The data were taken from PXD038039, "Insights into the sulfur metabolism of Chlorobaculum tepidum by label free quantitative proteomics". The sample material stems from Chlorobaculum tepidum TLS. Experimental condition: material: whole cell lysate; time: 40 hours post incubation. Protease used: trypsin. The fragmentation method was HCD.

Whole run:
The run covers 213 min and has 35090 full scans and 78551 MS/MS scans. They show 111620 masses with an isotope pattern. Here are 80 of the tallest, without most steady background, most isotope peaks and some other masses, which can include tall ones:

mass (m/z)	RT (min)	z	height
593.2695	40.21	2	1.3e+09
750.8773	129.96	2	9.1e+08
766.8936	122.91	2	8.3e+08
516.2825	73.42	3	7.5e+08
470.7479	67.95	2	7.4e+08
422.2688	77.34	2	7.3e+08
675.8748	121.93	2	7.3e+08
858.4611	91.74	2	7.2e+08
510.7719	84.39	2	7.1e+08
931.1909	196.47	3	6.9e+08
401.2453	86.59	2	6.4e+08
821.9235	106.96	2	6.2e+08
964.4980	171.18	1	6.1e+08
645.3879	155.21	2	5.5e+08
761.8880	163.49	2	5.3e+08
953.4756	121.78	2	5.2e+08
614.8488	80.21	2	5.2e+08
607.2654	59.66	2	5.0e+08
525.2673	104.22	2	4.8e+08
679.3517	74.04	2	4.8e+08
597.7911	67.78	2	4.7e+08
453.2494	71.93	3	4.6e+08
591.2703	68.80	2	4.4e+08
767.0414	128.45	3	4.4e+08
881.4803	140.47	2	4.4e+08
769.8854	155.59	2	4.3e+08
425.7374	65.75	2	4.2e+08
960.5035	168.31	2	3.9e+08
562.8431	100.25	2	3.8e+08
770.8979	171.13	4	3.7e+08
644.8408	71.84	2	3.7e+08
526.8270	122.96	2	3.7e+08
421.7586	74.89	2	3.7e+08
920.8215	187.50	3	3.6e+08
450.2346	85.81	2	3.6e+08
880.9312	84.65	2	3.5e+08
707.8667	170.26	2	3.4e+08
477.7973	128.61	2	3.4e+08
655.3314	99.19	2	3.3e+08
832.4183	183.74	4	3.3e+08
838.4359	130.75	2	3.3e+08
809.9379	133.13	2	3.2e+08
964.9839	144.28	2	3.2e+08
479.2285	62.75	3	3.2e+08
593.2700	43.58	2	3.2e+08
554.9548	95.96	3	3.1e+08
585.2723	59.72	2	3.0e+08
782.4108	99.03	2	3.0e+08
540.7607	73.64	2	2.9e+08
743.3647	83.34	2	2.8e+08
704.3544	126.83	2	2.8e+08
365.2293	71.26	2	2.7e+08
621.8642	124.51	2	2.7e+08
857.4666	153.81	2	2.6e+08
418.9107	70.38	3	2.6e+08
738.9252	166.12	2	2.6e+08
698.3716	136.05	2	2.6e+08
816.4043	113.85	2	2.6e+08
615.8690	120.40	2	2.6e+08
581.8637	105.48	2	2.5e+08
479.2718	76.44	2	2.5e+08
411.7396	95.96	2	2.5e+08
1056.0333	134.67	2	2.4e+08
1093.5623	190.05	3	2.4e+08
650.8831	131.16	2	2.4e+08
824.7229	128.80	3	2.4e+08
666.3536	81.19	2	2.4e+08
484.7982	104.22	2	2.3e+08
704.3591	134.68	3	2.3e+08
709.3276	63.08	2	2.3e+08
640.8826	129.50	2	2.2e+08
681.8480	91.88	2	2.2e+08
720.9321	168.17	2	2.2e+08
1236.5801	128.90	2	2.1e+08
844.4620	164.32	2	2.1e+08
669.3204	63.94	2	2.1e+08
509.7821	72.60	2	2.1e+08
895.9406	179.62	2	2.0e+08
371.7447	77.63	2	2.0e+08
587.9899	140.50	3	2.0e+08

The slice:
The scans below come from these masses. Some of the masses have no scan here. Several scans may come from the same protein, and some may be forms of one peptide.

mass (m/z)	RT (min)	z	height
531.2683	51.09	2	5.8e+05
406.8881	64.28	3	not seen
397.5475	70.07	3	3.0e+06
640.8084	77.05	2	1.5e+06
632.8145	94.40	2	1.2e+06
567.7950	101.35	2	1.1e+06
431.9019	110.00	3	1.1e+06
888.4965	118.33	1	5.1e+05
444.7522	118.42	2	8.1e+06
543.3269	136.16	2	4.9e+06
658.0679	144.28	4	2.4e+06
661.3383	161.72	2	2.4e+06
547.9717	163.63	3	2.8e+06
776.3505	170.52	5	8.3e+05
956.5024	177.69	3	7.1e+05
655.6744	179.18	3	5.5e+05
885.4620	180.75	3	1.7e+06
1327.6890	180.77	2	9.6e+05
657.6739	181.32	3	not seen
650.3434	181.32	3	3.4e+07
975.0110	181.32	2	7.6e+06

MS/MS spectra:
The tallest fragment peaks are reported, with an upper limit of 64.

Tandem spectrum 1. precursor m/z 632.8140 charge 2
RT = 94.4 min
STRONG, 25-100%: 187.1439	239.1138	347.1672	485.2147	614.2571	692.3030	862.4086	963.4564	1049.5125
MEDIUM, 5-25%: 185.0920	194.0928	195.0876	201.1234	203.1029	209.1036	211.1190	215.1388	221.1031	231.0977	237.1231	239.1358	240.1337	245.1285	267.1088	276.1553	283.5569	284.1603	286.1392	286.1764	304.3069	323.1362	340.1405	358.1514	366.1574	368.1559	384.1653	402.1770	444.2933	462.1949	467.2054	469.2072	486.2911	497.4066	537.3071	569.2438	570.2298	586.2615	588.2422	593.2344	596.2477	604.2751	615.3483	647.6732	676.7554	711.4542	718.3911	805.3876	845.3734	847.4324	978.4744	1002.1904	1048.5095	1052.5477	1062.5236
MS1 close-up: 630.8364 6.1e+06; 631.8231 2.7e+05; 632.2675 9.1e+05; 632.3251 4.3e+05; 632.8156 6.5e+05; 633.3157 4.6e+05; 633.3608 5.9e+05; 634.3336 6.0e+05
Call: TTVTGLVMDGDR
Confidence in the match: 0.99
Assignments:
- b2-H2O+, 185.0920
- b2+, 203.1029
- b3-H2O+, 284.1603
- y3+, 347.1672
- y4+, 462.1949
- y5+, 593.2344
- y6+, 692.3030
- y7+, 805.3876
- y8+, 862.4086
- y9+, 963.4564
- y10+, 1062.5236

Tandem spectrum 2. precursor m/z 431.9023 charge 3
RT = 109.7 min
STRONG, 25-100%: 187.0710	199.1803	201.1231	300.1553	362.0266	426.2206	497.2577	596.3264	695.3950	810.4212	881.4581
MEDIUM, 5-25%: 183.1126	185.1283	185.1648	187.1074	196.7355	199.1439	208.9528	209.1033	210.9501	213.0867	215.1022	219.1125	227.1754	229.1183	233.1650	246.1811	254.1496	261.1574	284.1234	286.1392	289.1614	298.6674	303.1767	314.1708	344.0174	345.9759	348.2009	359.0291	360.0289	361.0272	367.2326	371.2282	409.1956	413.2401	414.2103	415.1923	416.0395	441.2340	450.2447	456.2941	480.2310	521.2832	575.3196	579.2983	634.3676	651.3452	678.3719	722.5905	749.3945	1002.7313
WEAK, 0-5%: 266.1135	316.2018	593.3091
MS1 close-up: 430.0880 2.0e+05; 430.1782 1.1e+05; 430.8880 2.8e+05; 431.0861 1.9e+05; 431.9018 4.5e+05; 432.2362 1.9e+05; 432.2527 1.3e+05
Call: ADLLADVVAHNR
Confidence in the match: 0.99
Assignments:
- int. LA, 185.1283
- b2+, 187.0710
- int. DV-CO, 187.1074
- int. VV, 199.1439
- int. LL-CO, 199.1803
- int. DL-CO, 201.1231
- int. AH, 209.1033
- int. DV, 215.1022
- int. LL, 227.1754
- int. DL, 229.1183
- int. ADV, 286.1392
- y2+, 289.1614
- y5++, 298.6674
- b3+, 300.1553
- int. DVV, 314.1708
- y6++, 348.2009
- y3-NH3+, 409.1956
- b4+, 413.2401
- y3+, 426.2206
- y8++, 441.2340
- y4-NH3+, 480.2310
- y4+, 497.2577
- y5-NH3+, 579.2983
- y5+, 596.3264
- y6-NH3+, 678.3719
- y6+, 695.3950
- y7+, 810.4212
- y8+, 881.4581

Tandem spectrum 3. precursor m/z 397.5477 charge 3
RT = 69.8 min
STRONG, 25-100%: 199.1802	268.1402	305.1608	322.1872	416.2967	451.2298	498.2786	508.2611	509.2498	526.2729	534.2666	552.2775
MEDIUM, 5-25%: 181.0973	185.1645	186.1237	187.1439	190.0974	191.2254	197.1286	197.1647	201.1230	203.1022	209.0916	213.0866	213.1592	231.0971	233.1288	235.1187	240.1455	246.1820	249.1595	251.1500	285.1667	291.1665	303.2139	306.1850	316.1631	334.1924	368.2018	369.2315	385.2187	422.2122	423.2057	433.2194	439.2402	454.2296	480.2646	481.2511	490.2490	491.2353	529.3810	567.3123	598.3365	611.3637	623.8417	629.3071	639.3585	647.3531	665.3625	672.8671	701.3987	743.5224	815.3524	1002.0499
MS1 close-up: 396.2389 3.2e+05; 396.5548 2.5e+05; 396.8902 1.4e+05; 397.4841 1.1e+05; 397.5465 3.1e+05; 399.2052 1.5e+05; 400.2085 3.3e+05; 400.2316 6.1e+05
Call: QRPGSLTEFR
Confidence in the match: 0.99
Assignments:
- int. SL, 201.1230
- int. TE-CO, 203.1022
- int. TE-H2O, 213.0866
- int. TE, 231.0971
- b2-NH3+, 268.1402
- b2+, 285.1667
- y2-NH3+, 305.1608
- y2+, 322.1872
- b4-NH3+, 422.2122
- y3-H2O+, 433.2194
- b4+, 439.2402
- y3+, 451.2298
- a5+, 498.2786
- b5-H2O+, 508.2611
- b5-NH3+, 509.2498
- b5+, 526.2729
- y4-H2O+, 534.2666
- y4+, 552.2775
- a6+, 611.3637
- b6+, 639.3585
- y5-H2O+, 647.3531
- y5+, 665.3625

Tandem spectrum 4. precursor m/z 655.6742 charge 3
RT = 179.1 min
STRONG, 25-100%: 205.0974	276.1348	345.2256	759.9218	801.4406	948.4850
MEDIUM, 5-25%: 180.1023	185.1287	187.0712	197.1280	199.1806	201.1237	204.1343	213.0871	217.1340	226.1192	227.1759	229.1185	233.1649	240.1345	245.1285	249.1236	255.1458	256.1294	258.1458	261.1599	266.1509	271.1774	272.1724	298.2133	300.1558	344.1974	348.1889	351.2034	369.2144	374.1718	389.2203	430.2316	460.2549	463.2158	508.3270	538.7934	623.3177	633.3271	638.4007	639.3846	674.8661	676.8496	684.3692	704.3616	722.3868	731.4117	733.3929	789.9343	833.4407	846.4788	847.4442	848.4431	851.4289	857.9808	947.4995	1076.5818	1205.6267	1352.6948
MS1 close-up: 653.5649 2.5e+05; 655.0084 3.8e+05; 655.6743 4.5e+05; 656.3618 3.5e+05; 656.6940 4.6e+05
Call: ADLM[+15.9949]GIIREDLVYDLGR
Confidence in the match: 0.99
Assignments:
- b2+, 187.0712
- b3+, 300.1558
- y3+, 345.2256
- y4+, 460.2549
- y5+, 623.3177
- y11++, 674.8661
- y6+, 722.3868
- y12++, 731.4117
- y13++, 759.9218
- y14-CH4SO++, 801.4406
- y14++, 833.4407
- y16++, 947.4995

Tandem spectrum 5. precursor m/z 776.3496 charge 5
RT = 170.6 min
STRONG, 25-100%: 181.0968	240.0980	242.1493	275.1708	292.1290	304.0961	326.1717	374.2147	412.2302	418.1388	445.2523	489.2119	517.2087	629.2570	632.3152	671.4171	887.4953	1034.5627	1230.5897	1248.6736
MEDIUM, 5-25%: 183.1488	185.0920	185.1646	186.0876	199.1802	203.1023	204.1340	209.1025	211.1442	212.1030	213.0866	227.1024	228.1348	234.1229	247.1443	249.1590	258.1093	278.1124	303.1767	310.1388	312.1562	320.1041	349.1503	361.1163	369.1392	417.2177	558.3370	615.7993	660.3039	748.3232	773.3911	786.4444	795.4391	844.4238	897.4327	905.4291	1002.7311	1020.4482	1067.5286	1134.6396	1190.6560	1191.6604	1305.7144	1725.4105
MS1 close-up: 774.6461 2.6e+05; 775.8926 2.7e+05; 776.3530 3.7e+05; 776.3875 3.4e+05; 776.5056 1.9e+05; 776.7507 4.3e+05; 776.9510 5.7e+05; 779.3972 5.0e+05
Call: none found

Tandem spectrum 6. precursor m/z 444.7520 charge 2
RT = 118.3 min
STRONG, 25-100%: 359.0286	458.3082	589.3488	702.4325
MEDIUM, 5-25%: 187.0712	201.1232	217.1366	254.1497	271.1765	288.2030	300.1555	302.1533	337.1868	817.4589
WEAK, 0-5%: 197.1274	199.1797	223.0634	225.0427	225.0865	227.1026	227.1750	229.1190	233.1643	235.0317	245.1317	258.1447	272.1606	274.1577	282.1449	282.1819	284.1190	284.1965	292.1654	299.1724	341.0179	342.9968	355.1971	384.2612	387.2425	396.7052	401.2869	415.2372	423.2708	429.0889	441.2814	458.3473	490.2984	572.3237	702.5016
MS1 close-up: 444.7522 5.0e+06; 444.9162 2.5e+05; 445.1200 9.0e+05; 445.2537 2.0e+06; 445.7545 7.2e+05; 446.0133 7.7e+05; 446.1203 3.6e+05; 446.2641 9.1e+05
Call: ADLMGIIR
Confidence in the match: 0.99
Assignments:
- b2+, 187.0712
- int. II-CO, 199.1797
- int. DL-CO, 201.1232
- int. LM-CO, 217.1366
- int. II, 227.1750
- int. DL, 229.1190
- int. LM, 245.1317
- y2-NH3+, 271.1765
- a3+, 272.1606
- b3-H2O+, 282.1449
- int. GII, 284.1965
- y2+, 288.2030
- b3+, 300.1555
- int. LMG, 302.1533
- y3-NH3+, 384.2612
- y3+, 401.2869
- int. LMGI, 415.2372
- y4-NH3+, 441.2814
- y4+, 458.3082
- y5-NH3+, 572.3237
- y5+, 589.3488
- y6+, 702.4325
- y7+, 817.4589

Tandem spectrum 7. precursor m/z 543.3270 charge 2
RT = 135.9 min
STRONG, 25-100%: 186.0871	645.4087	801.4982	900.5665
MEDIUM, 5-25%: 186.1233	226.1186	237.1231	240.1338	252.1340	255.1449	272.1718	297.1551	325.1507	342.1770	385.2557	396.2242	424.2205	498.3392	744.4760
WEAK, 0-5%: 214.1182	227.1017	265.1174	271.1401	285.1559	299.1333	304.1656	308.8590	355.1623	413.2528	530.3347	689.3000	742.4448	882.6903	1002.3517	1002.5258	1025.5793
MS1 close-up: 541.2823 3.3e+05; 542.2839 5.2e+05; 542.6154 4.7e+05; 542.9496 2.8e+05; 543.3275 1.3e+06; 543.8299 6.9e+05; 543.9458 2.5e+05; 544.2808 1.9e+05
Call: ANVGVFLLPR
Confidence in the match: 0.99
Assignments:
- b2+, 186.0871
- int. NV-CO, 186.1233
- int. NV, 214.1182
- y2-NH3+, 255.1449
- int. NVG, 271.1401
- y2+, 272.1718
- b3+, 285.1559
- int. GVF, 304.1656
- b4-NH3+, 325.1507
- b4+, 342.1770
- y3+, 385.2557
- b5-NH3+, 424.2205
- y4+, 498.3392
- y5+, 645.4087
- y6+, 744.4760
- y7+, 801.4982
- y8+, 900.5665

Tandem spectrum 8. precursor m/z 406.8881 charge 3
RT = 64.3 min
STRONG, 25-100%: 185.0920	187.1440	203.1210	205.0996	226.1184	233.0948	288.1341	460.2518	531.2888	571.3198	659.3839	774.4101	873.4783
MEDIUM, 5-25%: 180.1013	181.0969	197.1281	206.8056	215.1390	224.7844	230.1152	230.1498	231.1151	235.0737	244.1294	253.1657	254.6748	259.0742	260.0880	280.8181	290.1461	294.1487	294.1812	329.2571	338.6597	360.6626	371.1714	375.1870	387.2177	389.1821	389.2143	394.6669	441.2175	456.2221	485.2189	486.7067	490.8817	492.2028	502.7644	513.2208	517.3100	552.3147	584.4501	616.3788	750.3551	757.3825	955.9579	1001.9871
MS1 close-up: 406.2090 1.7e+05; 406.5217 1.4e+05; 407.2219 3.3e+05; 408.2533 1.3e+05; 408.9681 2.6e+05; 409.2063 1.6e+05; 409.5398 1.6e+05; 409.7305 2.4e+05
Call: ITMVDKAAVDR
Confidence in the match: 0.99
Assignments:
- a2+, 187.1440
- b2-H2O+, 197.1281
- b2+, 215.1390
- y2+, 290.1461
- y3+, 389.2143
- y4+, 460.2518
- y9++, 502.7644
- y5+, 531.2888
- y6+, 659.3839
- y7-NH3+, 757.3825
- y7+, 774.4101
- y8+, 873.4783

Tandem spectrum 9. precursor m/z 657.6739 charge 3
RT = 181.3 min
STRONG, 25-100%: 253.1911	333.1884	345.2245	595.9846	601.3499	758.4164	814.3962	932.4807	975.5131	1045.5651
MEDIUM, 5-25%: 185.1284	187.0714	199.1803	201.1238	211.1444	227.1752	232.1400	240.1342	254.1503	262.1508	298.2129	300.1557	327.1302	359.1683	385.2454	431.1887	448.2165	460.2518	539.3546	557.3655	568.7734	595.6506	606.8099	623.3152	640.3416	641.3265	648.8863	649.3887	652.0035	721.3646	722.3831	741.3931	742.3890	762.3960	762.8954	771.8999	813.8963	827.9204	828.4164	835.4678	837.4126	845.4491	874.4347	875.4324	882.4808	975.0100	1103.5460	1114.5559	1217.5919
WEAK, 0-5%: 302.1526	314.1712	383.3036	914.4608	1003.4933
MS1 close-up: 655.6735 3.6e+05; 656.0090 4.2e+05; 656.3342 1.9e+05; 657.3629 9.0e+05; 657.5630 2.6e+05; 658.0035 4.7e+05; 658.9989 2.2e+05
Compared with scan 4, the neutral mass is about 6.00 Da heavier. Recurring here: scan 4's b2+, b3+, y3+, y4+, y5+ and y6+.
Call: ADLMGIIREDLVYDLGR, carrying a sodium ion in place of a proton (+21.982 Da) at an undetermined site
Confidence in the match: 0.90
Assignments:
- b2+, 187.0714
- y2+, 232.1400
- b3+, 300.1557
- int. LMG, 302.1526
- y3+, 345.2245
- y4+, 460.2518
- b10++, 568.7734
- y15+++, 595.6506
- y15+++ M+1, 595.9846
- y5+, 623.3152
- y6+, 722.3831
- y13-NH3++, 762.3960
- y13-NH3++ M+1, 762.8954
- b14++, 813.8963
- y14-NH3++, 827.9204
- y14-NH3++ M+1, 828.4164
- y7+, 835.4678
- y8-H2O+, 932.4807
- b9-H2O+, 1003.4933

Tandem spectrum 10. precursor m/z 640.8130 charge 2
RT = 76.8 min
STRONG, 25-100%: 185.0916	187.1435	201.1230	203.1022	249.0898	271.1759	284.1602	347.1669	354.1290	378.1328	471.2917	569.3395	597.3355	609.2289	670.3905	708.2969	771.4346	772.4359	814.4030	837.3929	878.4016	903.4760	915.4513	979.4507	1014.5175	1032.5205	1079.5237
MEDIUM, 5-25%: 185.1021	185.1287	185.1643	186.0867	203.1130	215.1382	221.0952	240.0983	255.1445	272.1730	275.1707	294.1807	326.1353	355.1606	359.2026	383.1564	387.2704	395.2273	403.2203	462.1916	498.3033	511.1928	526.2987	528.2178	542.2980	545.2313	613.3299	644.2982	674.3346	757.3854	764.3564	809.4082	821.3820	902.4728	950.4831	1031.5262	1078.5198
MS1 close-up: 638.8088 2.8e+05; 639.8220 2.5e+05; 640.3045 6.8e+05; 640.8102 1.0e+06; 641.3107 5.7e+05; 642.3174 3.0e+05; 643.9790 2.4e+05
Compared with scan 1, this peptide measures about 16.00 Da heavier. Recurring here: that scan's b2+, y3+ and y4+. Moved by the same mass: scan 1's y5+ to 609.2289, y6+ to 708.2969, y7+ to 821.3820, y8+ to 878.4016, y9+ to 979.4507.
Call: TTVTGLVM[+15.9949]DGDR
Confidence in the match: 0.99
Assignments:
- b2-H2O+, 185.0916
- b2+, 203.1022
- b3-H2O+, 284.1602
- y3+, 347.1669
- b4+, 403.2203
- y4+, 462.1916
- y5-CH4SO+, 545.2313
- y5+, 609.2289
- y6-CH4SO+, 644.2982
- y6+, 708.2969
- y7-CH4SO+, 757.3854
- y8-CH4SO+, 814.4030
- y7+, 821.3820
- y8+, 878.4016
- y9-CH4SO+, 915.4513
- y9+, 979.4507
- y10-CH4SO+, 1014.5175
- y10+, 1078.5198
Likely co-fragmented peptide: M[+15.9949]TEMTTPLSPR (2+), giving b2+ 249.0898, y2+ 272.1730, y3+ 359.2026, b3+ 378.1328, y5+ 569.3395, y6+ 670.3905, y7+ 771.4346, y8+ 902.4728

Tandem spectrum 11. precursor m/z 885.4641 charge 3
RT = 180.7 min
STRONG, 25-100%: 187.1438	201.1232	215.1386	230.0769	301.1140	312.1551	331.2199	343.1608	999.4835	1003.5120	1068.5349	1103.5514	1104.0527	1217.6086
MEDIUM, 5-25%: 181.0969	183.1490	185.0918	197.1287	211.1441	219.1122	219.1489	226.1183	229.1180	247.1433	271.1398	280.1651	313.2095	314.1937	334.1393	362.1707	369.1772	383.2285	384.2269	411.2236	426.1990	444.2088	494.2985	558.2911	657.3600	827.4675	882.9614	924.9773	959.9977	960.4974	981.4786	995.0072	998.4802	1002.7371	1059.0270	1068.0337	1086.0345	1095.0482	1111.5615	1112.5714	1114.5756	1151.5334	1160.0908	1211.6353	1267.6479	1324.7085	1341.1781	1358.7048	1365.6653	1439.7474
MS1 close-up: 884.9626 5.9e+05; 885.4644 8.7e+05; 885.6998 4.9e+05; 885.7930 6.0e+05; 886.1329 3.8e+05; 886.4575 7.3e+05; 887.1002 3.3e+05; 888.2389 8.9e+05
Call: GNVLLAGDAGSFIDPLTGEGIYYALK
Confidence in the match: 0.90
Assignments:
- b3+, 271.1398
- b4+, 384.2269
- y4+, 494.2985
- y5+, 657.3600
- y7+, 827.4675
- y10+, 1114.5756
- y12+, 1324.7085
- y13+, 1439.7474

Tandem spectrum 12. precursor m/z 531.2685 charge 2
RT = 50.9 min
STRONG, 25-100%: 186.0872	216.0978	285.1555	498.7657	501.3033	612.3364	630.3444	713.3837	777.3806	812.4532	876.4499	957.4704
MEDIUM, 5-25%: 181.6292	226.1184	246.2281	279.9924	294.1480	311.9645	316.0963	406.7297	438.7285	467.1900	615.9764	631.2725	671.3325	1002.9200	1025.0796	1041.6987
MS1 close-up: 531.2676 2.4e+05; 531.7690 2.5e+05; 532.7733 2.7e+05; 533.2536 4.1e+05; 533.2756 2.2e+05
Call: NAVM[+15.9949]EPGSLK
Confidence in the match: 0.90
Assignments:
- b2+, 186.0872
- b3+, 285.1555
- y8-CH4SO++, 406.7297
- y8++, 438.7285
- y5+, 501.3033
- y6-H2O+, 612.3364
- y6+, 630.3444
- y7-CH4SO+, 713.3837
- y7+, 777.3806
- y8-CH4SO+, 812.4532
- y8+, 876.4499

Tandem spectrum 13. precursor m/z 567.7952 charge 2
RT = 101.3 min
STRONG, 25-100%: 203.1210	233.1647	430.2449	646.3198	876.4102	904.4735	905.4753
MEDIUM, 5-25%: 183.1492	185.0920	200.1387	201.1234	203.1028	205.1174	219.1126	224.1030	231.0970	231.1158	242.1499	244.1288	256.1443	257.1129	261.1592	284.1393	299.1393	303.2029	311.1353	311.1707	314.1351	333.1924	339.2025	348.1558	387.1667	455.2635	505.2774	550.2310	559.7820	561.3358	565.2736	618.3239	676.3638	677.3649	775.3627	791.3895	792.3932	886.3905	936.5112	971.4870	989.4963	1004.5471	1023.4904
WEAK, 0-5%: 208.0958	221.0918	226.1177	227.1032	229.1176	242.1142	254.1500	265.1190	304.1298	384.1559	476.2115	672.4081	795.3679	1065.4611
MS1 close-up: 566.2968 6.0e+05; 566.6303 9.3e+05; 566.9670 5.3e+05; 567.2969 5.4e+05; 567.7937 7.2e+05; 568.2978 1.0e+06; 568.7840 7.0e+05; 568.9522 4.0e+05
Call: MVLDDSLVSR
Confidence in the match: 0.90
Assignments:
- a2+, 203.1210
- b2+, 231.1158
- y5+, 561.3358
- y6+, 676.3638
- y7+, 791.3895
- y8+, 904.4735
Likely co-fragmented peptide: FLTESEPWK (2+), giving b2+ 261.1592, y2+ 333.1924, y3+ 430.2449, y5+ 646.3198, y6+ 775.3627, y7+ 876.4102, y8+ 989.4963

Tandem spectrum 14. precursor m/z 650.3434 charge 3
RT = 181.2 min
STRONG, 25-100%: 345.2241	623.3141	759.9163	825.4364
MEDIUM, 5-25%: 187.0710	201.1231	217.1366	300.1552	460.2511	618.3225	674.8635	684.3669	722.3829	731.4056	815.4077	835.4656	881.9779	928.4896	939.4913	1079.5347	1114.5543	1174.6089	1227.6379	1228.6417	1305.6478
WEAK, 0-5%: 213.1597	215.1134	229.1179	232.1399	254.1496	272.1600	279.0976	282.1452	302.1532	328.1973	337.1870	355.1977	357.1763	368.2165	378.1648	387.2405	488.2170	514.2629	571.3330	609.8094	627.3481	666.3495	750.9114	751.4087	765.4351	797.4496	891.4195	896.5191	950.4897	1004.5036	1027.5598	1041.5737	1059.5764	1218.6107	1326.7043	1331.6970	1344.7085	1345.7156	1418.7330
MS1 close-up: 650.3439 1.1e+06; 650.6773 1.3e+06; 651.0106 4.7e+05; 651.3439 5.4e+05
Against scan 4, this peptide measures about 15.99 Da lighter. Shared peaks include scan 4's b3+, y3+, y4+, y5+, y6+, y11++, y12++ and y13++. Shifted by that mass, divided by the ion's charge: that scan's y14++ to 825.4364, y16++ to 939.4913.
Call: ADLMGIIREDLVYDLGR
Confidence in the match: 0.99
Assignments:
- b2+, 187.0710
- int. DL-CO, 201.1231
- int. LV, 213.1597
- y2-NH3+, 215.1134
- int. DL, 229.1179
- y2+, 232.1399
- a3+, 272.1600
- int. YD, 279.0976
- b3-H2O+, 282.1452
- b3+, 300.1552
- int. LMG, 302.1532
- y3-NH3+, 328.1973
- y3+, 345.2241
- int. VYD, 378.1648
- y4+, 460.2511
- b5+, 488.2170
- int. IRED, 514.2629
- y10-NH3++, 609.8094
- y10++, 618.3225
- y5+, 623.3141
- y11-NH3++, 666.3495
- y11++, 674.8635
- y6+, 722.3829
- y12++, 731.4056
- y13-H2O++, 750.9114
- y13-NH3++, 751.4087
- y13++, 759.9163
- y14++, 825.4364
- y7+, 835.4656
- y15++, 881.9779
- y16++, 939.4913
- y8+, 950.4897
- y9+, 1079.5347
- b10+, 1114.5543
- y10-NH3+, 1218.6107
- b11+, 1227.6379
- b11+ M+1, 1228.6417
- b12+, 1326.7043
- y11-NH3+, 1331.6970

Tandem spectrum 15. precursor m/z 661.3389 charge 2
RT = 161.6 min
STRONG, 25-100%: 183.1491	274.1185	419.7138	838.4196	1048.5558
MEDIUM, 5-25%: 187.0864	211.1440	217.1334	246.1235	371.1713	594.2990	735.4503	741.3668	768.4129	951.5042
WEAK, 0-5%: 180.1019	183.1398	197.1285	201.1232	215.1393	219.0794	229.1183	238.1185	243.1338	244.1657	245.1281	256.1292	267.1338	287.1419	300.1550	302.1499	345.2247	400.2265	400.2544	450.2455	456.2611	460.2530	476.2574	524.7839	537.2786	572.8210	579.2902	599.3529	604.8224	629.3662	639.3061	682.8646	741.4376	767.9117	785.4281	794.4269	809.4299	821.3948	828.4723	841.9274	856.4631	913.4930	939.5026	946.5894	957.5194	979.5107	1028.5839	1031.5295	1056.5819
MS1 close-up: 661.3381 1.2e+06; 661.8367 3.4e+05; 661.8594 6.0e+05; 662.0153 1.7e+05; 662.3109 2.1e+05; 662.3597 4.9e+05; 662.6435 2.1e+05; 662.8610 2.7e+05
Call: SWPLPFGSFAGR
Confidence in the match: 0.99
Assignments:
- int. PL-CO, 183.1491
- int. PL, 211.1440
- int. PF-CO, 217.1334
- int. PF, 245.1281
- a2+, 246.1235
- b2+, 274.1185
- int. PFG, 302.1499
- b3+, 371.1713
- y8++, 419.7138
- y4+, 450.2455
- y9++, 476.2574
- y10++, 524.7839
- y5+, 537.2786
- y6+, 594.2990
- y7+, 741.3668
- y8-NH3+, 821.3948
- y8+, 838.4196
- y9+, 951.5042
- y10-NH3+, 1031.5295
- y10+, 1048.5558
Likely co-fragmented peptide: LRSELWATVTF (2+), giving y2+ 267.1338, b5+ 599.3529, b6+ 785.4281, b7+ 856.4631, b8+ 957.5194, b9+ 1056.5819

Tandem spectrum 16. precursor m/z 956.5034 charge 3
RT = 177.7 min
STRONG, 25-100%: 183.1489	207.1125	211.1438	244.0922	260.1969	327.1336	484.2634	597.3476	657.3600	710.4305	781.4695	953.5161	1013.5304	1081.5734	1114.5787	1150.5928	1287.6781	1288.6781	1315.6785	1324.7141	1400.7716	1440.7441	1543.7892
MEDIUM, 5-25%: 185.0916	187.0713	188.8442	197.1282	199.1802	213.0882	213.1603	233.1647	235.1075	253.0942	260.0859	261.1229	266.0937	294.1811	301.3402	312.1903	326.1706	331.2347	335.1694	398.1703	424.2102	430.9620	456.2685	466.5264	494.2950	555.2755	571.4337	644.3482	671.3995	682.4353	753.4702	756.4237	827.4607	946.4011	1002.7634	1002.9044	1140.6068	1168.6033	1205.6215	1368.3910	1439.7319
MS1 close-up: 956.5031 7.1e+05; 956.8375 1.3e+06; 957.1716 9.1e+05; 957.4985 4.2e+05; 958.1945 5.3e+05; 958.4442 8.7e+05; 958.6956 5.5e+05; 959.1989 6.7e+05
Relative to scan 11, this peptide measures about 213.12 Da heavier. Recurring here: scan 11's y4+, y5+, y7+, y10+, y12+ and y13+. Moved by the same mass: that scan's b3+ to 484.2634 (b5+ here), b4+ to 597.3476 (b6+ here).
Call: GRGNVLLAGDAGSFIDPLTGEGIYYALK
Confidence in the match: 0.99
Assignments:
- int. PL-CO, 183.1489
- int. DP-CO, 185.0916
- int. DA, 187.0713
- int. SF-CO, 207.1125
- int. PL, 211.1438
- int. DP, 213.0882
- int. VL, 213.1603
- int. SF, 235.1075
- int. AGD, 244.0922
- y2+, 260.1969
- int. PLT-H2O, 294.1811
- int. PLT, 312.1903
- int. IDP, 326.1706
- int. YY, 327.1336
- y3+, 331.2347
- int. YYA, 398.1703
- a5+, 456.2685
- b5+, 484.2634
- y4+, 494.2950
- int. PLTGEG, 555.2755
- b6+, 597.3476
- y5+, 657.3600
- a7+, 682.4353
- b7+, 710.4305
- a8+, 753.4702
- b8+, 781.4695
- y7+, 827.4607
- b10+, 953.5161
- y9+, 1013.5304
- b12+, 1081.5734
- y10+, 1114.5787
- a13+, 1140.6068
- b13-H2O+, 1150.5928
- b13+, 1168.6033
- a14+, 1287.6781
- a14+ M+1, 1288.6781
- b14+, 1315.6785
- y12+, 1324.7141
- y13+, 1439.7319
- y13+ M+1, 1440.7441
- b16+, 1543.7892

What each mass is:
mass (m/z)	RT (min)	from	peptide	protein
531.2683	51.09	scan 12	NAVM[+15.9949]EPGSLK	Geranylgeranyl hydrogenase BchP, putative (Q8KD24)
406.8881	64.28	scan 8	ITMVDKAAVDR	apsA
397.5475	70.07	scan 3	QRPGSLTEFR	Geranylgeranyl hydrogenase BchP, putative (Q8KD24)
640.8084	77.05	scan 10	TTVTGLVM[+15.9949]DGDR	Geranylgeranyl hydrogenase BchP, putative (Q8KD24)
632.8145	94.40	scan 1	TTVTGLVMDGDR	Geranylgeranyl hydrogenase BchP, putative (Q8KD24)
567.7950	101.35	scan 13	MVLDDSLVSR	Geranylgeranyl hydrogenase BchP, putative (Q8KD24)
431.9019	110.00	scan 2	ADLLADVVAHNR	Geranylgeranyl hydrogenase BchP, putative (Q8KD24)
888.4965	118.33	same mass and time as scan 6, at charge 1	ADLMGIIR	apsA
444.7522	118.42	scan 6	ADLMGIIR	apsA
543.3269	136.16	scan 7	ANVGVFLLPR	Geranylgeranyl hydrogenase BchP, putative (Q8KD24)
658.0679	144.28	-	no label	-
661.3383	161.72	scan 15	SWPLPFGSFAGR	Geranylgeranyl hydrogenase BchP, putative (Q8KD24)
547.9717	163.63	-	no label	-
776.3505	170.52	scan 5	no label	-
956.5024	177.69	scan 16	GRGNVLLAGDAGSFIDPLTGEGIYYALK	Geranylgeranyl hydrogenase BchP, putative (Q8KD24)
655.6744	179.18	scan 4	ADLM[+15.9949]GIIREDLVYDLGR	apsA
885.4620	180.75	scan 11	GNVLLAGDAGSFIDPLTGEGIYYALK	Geranylgeranyl hydrogenase BchP, putative (Q8KD24)
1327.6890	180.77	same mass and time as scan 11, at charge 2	GNVLLAGDAGSFIDPLTGEGIYYALK	Geranylgeranyl hydrogenase BchP, putative (Q8KD24)
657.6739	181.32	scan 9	ADLMGIIREDLVYDLGR with a sodium ion in place of a proton (+21.982 Da) (unlocalised)	apsA
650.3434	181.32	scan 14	ADLMGIIREDLVYDLGR	apsA
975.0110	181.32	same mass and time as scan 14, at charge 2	ADLMGIIREDLVYDLGR	apsA

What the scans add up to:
- Scans 1, 2, 3, 7, 10, 11, 12, 13, 15 and 16: 9 peptides of Geranylgeranyl hydrogenase BchP, putative (CT1232, Q8KD24). These scans cover residues 66-75, 107-116, 129-140, 221-230, 257-278, 280-307 and 375-386 of its 399 residues.
- Scans 4, 6, 8, 9 and 14: 3 peptides of Adenylylsulfate reductase, alpha subunit (apsA, Q8KE27). These scans cover residues 50-60 and 89-105 of its 658 residues.